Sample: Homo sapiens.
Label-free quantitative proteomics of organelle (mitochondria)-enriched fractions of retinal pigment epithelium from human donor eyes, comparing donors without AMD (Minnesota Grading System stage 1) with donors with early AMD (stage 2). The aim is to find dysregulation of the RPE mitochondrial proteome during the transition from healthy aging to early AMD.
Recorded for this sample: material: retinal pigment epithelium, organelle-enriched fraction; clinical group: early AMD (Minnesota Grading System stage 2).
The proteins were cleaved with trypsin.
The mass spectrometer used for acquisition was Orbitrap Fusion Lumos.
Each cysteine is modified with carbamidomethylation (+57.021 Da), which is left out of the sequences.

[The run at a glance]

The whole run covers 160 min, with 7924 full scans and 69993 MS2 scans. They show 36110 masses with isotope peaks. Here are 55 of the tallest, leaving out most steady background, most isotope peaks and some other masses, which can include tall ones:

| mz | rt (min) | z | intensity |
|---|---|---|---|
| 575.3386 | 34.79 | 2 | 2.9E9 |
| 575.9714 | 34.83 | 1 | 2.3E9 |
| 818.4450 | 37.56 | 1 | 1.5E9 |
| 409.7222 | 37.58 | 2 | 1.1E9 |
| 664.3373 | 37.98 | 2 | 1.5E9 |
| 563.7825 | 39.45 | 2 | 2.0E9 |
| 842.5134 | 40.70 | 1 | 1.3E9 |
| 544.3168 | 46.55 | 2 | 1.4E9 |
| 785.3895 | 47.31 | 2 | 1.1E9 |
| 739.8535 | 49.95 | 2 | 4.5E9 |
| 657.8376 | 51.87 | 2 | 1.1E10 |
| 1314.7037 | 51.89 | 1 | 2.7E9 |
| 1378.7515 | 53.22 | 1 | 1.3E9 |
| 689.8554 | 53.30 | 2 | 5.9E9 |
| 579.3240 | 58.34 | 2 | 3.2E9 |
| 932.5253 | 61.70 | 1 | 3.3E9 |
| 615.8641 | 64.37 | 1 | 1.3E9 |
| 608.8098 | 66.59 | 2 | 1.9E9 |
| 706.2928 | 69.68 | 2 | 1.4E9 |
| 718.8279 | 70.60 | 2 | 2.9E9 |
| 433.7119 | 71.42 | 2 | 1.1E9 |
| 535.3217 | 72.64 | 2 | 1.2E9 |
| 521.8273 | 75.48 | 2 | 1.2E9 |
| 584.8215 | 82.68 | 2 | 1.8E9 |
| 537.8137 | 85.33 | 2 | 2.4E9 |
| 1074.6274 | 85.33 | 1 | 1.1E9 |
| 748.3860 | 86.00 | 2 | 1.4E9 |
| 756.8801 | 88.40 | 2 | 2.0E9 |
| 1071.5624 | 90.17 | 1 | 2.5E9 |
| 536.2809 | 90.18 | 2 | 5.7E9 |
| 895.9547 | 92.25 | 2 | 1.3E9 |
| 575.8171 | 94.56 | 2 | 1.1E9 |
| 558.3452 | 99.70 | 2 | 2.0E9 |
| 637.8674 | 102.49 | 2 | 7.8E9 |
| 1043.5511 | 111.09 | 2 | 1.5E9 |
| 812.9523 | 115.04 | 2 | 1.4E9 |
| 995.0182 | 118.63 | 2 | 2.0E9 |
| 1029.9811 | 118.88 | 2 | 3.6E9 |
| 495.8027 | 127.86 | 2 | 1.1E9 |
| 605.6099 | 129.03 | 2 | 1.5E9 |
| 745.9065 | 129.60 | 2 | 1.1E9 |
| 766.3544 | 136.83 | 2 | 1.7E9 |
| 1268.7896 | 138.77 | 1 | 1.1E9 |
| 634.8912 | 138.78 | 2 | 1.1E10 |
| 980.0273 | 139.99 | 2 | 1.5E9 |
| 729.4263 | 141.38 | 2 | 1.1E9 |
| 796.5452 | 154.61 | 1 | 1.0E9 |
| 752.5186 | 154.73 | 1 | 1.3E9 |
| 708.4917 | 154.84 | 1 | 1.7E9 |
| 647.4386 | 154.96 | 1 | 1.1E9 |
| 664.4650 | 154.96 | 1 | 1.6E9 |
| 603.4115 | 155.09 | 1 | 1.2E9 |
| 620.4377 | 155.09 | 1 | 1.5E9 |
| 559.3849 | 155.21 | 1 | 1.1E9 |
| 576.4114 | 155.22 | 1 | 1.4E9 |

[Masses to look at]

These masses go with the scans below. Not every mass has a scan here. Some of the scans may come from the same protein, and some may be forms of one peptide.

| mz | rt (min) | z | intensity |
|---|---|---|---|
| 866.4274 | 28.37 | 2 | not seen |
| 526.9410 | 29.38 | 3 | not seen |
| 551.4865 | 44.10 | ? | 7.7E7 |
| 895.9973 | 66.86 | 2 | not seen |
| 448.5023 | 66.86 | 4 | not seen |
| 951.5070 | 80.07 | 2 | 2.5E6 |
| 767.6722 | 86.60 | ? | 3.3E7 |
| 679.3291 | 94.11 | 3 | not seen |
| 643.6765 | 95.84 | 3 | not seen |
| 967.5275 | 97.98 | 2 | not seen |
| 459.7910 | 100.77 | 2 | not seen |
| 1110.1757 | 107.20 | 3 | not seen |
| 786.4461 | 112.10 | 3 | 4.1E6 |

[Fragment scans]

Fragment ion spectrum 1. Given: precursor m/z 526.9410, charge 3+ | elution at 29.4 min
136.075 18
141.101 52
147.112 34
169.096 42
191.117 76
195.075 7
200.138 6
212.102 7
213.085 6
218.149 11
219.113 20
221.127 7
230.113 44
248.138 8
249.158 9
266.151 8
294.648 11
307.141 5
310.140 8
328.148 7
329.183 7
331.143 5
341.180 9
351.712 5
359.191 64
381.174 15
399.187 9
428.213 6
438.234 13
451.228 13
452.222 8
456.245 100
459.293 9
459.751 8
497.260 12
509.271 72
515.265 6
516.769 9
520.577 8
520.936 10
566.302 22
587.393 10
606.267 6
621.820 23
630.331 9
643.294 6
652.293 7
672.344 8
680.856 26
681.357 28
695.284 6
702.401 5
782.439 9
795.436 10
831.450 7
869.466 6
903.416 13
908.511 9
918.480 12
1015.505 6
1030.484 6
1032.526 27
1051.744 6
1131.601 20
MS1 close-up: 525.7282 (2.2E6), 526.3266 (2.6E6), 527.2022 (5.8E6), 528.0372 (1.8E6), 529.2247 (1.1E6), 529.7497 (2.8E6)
Peptide candidates:
#1 AFTQVNSEDKGALAK | 99%
From: Large ribosomal subunit protein eL8 (RPL7A, P62424)
Fragment matches: [(147.112, "y1"), (218.149, "y2"), (459.293, "y5"), (587.393, "y6"), (702.401, "y7"), (351.712, "y7++"), (831.450, "y8"), (918.480, "y9"), (459.751, "y9++"), (1032.526, "y10"), (516.769, "y10++"), (1131.601, "y11"), (566.302, "y11++"), (630.331, "y12++"), (680.856, "y13++"), (219.113, "b2"), (200.138, "y2-H2O"), (451.228, "y9-NH3++"), (1015.505, "y10-NH3"), (621.820, "y12-NH3++"), (672.344, "b13-H2O++"), (191.117, "a2"), (520.936, "p-H2O+++"), (329.183, "internal TQV"), (681.357, "y13++ isotope")]

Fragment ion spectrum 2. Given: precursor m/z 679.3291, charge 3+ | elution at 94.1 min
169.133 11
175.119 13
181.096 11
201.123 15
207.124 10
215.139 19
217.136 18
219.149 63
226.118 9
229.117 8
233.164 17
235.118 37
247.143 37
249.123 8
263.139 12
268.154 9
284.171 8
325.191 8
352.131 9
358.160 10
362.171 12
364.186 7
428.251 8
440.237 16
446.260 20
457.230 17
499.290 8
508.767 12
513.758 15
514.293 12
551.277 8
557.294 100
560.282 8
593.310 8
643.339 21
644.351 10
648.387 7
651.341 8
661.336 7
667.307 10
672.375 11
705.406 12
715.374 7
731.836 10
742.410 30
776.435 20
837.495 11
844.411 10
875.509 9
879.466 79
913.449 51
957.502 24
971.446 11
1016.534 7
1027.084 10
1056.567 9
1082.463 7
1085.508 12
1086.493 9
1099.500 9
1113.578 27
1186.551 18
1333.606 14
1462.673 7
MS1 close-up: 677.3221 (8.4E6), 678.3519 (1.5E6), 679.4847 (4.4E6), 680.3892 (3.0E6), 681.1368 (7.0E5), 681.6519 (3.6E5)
Peptide candidates:
#1 VFVDIEFTGDPHQFEQK | 90%
From: Ubiquitin conjugation factor E4 A (UBE4A, Q14139)
Fragment matches: [(551.277, "y4"), (913.449, "y7"), (457.230, "y7++"), (1085.508, "y9"), (1186.551, "y10"), (1333.606, "y11"), (667.307, "y11++"), (1462.673, "y12"), (731.836, "y12++"), (247.143, "b2"), (661.336, "y5-H2O"), (219.149, "a2"), (358.160, "internal DIE"), (362.171, "internal FVD")]

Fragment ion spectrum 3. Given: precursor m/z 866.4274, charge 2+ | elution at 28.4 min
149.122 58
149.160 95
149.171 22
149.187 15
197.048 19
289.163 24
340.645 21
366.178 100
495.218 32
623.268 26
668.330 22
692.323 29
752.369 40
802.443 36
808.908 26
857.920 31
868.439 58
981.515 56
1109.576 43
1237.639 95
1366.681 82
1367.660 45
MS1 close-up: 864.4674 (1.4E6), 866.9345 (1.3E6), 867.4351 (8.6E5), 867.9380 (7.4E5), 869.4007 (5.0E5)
Peptide candidates:
#1 DLHEQQLSLNQHNR | 99%
From: NAD kinase 2, mitochondrial (NADK2, Q4G0N4)
Fragment matches: [(289.163, "y2"), (668.330, "y5"), (868.439, "y7"), (981.515, "y8"), (1109.576, "y9"), (1237.639, "y10"), (1366.681, "y11"), (752.369, "y12++"), (808.908, "y13++"), (366.178, "b3"), (495.218, "b4"), (623.268, "b5"), (857.920, "p-NH3++")]

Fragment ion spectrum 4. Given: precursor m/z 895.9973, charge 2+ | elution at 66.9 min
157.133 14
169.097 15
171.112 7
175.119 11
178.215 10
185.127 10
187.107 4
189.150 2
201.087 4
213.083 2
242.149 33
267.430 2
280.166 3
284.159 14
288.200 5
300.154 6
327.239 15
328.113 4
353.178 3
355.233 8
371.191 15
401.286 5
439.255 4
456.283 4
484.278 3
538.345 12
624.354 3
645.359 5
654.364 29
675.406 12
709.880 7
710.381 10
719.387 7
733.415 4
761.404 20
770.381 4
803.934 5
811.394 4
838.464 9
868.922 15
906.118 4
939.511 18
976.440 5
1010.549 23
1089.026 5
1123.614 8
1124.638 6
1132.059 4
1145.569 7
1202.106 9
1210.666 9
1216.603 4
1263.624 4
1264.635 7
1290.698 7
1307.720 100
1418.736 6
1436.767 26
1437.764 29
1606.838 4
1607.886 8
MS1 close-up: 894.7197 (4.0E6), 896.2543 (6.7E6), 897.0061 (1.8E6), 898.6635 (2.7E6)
Peptide candidates:
#1 AIGIEPSLATYHHIIR | 99%
From: Small ribosomal subunit protein mS39 (PTCD3, Q96EY7)
Fragment matches: [(175.119, "y1"), (288.200, "y2"), (401.286, "y3"), (538.345, "y4"), (675.406, "y5"), (838.464, "y6"), (939.511, "y7"), (1010.549, "y8"), (1210.666, "y10"), (1307.720, "y11"), (654.364, "y11++"), (1436.767, "y12"), (803.934, "y14++"), (185.127, "b2"), (242.149, "b3"), (355.233, "b4"), (484.278, "b5"), (1290.698, "y11-NH3"), (645.359, "y11-H2O++"), (1418.736, "y12-H2O"), (709.880, "y12-H2O++"), (157.133, "a2"), (327.239, "a4"), (456.283, "a5"), (171.112, "internal IG"), (300.154, "internal GIE"), (710.381, "y12-H2O++ isotope"), (1437.764, "y12 isotope")]

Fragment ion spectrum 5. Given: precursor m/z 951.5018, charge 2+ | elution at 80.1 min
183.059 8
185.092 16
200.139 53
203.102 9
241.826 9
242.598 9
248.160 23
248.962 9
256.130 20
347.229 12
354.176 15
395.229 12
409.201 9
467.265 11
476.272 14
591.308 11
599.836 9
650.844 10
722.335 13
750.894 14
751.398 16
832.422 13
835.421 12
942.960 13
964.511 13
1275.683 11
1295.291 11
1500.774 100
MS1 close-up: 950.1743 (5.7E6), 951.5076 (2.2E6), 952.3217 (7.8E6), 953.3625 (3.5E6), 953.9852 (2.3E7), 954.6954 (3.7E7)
Peptide candidates:
#1 TTAKPQQIQALMDEVTK | 99%
From: Methionine--tRNA ligase, cytoplasmic (MARS1, P56192)
Fragment matches: [(248.160, "y2"), (347.229, "y3"), (476.272, "y4"), (722.335, "y6"), (835.421, "y7"), (1500.774, "y13"), (750.894, "y13++"), (203.102, "b2"), (185.092, "b2-H2O"), (256.130, "b3-H2O"), (200.139, "internal AK"), (354.176, "internal PQQ"), (467.265, "internal PQQI"), (751.398, "y13++ isotope")]

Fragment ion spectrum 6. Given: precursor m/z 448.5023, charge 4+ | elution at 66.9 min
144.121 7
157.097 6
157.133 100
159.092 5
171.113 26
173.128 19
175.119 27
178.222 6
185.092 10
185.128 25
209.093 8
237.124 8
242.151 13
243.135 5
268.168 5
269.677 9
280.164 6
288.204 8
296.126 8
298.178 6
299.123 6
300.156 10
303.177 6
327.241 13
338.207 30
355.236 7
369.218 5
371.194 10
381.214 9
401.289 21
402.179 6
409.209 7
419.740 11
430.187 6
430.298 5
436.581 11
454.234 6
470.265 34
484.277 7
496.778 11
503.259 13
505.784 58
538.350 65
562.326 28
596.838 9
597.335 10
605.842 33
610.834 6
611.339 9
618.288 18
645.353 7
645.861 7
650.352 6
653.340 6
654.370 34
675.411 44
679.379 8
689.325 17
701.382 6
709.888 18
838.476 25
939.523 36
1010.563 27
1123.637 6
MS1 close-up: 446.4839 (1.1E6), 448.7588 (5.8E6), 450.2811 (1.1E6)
Same neutral mass as scan 4, at another charge and at about the same time. Shared peaks include scan 4's y2, y3, y4, y5, y6, y7, y8 and y11++.
Peptide candidates:
#1 AIGIEPSLATYHHIIR | 99%
From: Small ribosomal subunit protein mS39 (PTCD3, Q96EY7)
Fragment matches: [(175.119, "y1"), (288.204, "y2"), (401.289, "y3"), (538.350, "y4"), (269.677, "y4++"), (675.411, "y5"), (338.207, "y5++"), (838.476, "y6"), (419.740, "y6++"), (280.164, "y6+++"), (939.523, "y7"), (470.265, "y7++"), (1010.563, "y8"), (505.784, "y8++"), (1123.637, "y9"), (562.326, "y9++"), (605.842, "y10++"), (654.370, "y11++"), (436.581, "y11+++"), (185.128, "b2"), (242.151, "b3"), (355.236, "b4"), (484.277, "b5"), (496.778, "y8-H2O++"), (596.838, "y10-H2O++"), (597.335, "y10-NH3++"), (645.353, "y11-H2O++"), (645.861, "y11-NH3++"), (709.888, "y12-H2O++"), (650.352, "b7-H2O"), (157.133, "a2"), (327.241, "a4"), (157.097, "internal PS-CO"), (171.113, "internal IG"), (185.092, "internal PS"), (243.135, "internal IE"), (298.178, "internal PSL"), (300.156, "internal GIE"), (369.218, "internal PSLA"), (402.179, "internal TYH")]

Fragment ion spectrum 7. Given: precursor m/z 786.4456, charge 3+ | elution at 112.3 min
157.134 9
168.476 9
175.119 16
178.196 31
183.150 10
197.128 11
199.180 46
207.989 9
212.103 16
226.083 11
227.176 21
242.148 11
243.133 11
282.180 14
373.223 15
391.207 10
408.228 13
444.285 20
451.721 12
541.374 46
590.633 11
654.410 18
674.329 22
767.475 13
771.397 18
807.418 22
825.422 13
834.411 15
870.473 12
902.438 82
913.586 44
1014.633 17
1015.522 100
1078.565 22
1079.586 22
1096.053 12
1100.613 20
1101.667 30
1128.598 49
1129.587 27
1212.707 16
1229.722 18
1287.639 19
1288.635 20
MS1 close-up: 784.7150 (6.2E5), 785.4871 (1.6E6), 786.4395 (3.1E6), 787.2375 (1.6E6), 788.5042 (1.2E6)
Peptide candidates:
#1 FSRPADLDLIQSTPFKPLALK | 99%
From: Mitochondrial fission factor (MFF, Q9GZY8)
Fragment matches: [(541.374, "y5"), (913.586, "y8"), (1014.633, "y9"), (1101.667, "y10"), (1229.722, "y11"), (391.207, "b3"), (674.329, "b6"), (902.438, "b8"), (451.721, "b8++"), (1015.522, "b9"), (1128.598, "b10"), (771.397, "b14++"), (1212.707, "y11-NH3"), (1100.613, "a10"), (199.180, "internal LI-CO"), (227.176, "internal LI"), (242.148, "internal IQ"), (282.180, "internal PLA"), (373.223, "internal PFK")]

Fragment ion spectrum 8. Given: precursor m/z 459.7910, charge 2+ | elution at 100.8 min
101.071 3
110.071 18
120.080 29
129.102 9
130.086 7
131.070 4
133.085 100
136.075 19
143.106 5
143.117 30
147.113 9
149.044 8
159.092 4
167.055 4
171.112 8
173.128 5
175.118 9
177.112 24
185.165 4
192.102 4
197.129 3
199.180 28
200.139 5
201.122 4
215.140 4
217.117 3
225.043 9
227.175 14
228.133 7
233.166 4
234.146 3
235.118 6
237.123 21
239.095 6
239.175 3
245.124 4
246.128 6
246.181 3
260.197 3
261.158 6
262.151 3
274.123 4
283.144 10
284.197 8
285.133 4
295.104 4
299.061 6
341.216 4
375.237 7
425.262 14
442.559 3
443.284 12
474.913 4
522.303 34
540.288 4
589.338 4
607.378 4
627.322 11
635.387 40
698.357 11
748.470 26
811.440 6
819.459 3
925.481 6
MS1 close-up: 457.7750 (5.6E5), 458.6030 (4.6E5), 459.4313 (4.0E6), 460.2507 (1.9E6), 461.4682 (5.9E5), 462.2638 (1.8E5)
Peptide candidates:
#1 GIILFISR | 99%
From: Small ribosomal subunit protein uS2m (MRPS2, Q9Y399)
Fragment matches: [(175.118, "y1"), (262.151, "y2"), (375.237, "y3"), (522.303, "y4"), (635.387, "y5"), (748.470, "y6"), (171.112, "b2"), (284.197, "b3"), (245.124, "y2-NH3"), (143.117, "a2"), (120.080, "imm F")]

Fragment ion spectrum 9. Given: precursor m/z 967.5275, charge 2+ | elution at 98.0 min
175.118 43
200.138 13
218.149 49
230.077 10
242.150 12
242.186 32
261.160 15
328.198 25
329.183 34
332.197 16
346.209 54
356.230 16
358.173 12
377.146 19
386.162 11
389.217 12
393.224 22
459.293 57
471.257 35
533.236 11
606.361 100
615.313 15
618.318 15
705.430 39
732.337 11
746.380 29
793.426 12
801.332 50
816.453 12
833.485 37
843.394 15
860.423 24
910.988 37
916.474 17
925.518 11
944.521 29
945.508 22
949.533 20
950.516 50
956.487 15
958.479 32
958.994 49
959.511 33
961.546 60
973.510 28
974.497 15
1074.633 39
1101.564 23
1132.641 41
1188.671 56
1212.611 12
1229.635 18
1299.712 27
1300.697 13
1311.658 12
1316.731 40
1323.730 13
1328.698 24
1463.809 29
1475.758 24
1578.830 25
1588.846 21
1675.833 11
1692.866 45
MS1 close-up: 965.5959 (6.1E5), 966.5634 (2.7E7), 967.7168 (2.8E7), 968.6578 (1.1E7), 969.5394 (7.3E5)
Peptide candidates:
#1 IKNDFQNLQQVFLQAK | 99%
From: Collectin-12 (COLEC12, Q5KU26)
Fragment matches: [(218.149, "y2"), (346.209, "y3"), (459.293, "y4"), (606.361, "y5"), (705.430, "y6"), (833.485, "y7"), (961.546, "y8"), (1074.633, "y9"), (1188.671, "y10"), (1316.731, "y11"), (1463.809, "y12"), (1578.830, "y13"), (1692.866, "y14"), (910.988, "y15++"), (242.186, "b2"), (356.230, "b3"), (471.257, "b4"), (618.318, "b5"), (746.380, "b6"), (860.423, "b7"), (973.510, "b8"), (1101.564, "b9"), (1229.635, "b10"), (615.313, "b10++"), (1328.698, "b11"), (1475.758, "b12"), (1588.846, "b13"), (200.138, "y2-H2O"), (328.198, "y3-H2O"), (329.183, "y3-NH3"), (816.453, "y7-NH3"), (944.521, "y8-NH3"), (1299.712, "y11-NH3"), (1675.833, "y14-NH3"), (843.394, "b7-NH3"), (956.487, "b8-NH3"), (1212.611, "b10-NH3"), (1311.658, "b11-NH3"), (1300.697, "a11"), (230.077, "internal ND"), (242.150, "internal LQ"), (261.160, "internal FL"), (358.173, "internal KND"), (377.146, "internal NDF"), (389.217, "internal FLQ")]

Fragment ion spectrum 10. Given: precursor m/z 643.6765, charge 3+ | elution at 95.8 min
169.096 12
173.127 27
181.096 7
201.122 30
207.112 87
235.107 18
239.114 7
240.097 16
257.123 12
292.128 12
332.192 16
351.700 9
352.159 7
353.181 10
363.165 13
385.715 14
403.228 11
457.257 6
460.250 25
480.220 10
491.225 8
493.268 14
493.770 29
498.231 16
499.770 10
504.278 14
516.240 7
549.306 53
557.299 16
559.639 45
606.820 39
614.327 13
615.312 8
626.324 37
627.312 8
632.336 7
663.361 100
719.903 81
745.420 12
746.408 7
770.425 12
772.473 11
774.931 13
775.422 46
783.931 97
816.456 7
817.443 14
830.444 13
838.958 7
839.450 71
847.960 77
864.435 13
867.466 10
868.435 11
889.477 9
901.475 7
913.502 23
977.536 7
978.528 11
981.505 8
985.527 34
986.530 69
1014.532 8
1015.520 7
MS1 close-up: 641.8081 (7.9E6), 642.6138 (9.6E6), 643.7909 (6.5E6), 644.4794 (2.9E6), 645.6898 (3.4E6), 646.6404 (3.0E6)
Peptide candidates:
#1 AYQQILDVLDENRRPV | 99%
From: Mitochondrial fission factor (MFF, Q9GZY8)
Fragment matches: [(770.425, "y6"), (385.715, "y6++"), (499.770, "y8++"), (549.306, "y9++"), (606.820, "y10++"), (663.361, "y11++"), (719.903, "y12++"), (783.931, "y13++"), (847.960, "y14++"), (235.107, "b2"), (363.165, "b3"), (491.225, "b4"), (981.505, "y8-NH3"), (774.931, "y13-H2O++"), (775.422, "y13-NH3++"), (838.958, "y14-H2O++"), (839.450, "y14-NH3++"), (207.112, "a2"), (257.123, "internal QQ"), (292.128, "internal YQ")]

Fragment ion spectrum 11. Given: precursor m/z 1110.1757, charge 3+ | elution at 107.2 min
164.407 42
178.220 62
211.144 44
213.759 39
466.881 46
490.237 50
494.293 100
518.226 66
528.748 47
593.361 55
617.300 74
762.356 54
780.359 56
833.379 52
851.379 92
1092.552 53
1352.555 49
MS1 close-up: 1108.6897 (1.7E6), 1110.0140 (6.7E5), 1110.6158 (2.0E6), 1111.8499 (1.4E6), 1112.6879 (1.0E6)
Peptide candidates:
#1 LPCVFICENNLYGMGTSTERAAASPDYYK at M+1 | 40%
From: Pyruvate dehydrogenase E1 component subunit alpha, testis-specific form, mitochondrial (PDHA2, P29803), if the peptide is right
Fragment matches: [(780.359, "y14++"), (211.144, "b2"), (617.300, "b5")]

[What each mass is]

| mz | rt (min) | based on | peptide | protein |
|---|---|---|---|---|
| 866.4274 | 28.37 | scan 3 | DLHEQQLSLNQHNR | NADK2 |
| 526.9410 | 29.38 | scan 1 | AFTQVNSEDKGALAK | RPL7A |
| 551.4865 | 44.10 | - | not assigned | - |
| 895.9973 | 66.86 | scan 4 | AIGIEPSLATYHHIIR | PTCD3 |
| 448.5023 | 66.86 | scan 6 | AIGIEPSLATYHHIIR | PTCD3 |
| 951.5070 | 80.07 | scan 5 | TTAKPQQIQALMDEVTK | MARS1 |
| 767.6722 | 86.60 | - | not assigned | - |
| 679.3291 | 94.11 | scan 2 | VFVDIEFTGDPHQFEQK | UBE4A |
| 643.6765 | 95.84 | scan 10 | AYQQILDVLDENRRPV | MFF |
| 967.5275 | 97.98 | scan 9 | IKNDFQNLQQVFLQAK | COLEC12 |
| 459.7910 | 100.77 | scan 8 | GIILFISR | MRPS2 |
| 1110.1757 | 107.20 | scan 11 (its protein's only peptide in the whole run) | LPCVFICENNLYGMGTSTERAAASPDYYK at M+1 (only a guess) | PDHA2, if the peptide is right (rests on one peptide) |
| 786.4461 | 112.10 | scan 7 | FSRPADLDLIQSTPFKPLALK | MFF |

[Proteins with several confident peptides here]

- Scans 7 and 10: 2 peptides of Mitochondrial fission factor (MFF, Q9GZY8). These scans cover residues 94-114 and 238-253 of its 342 residues.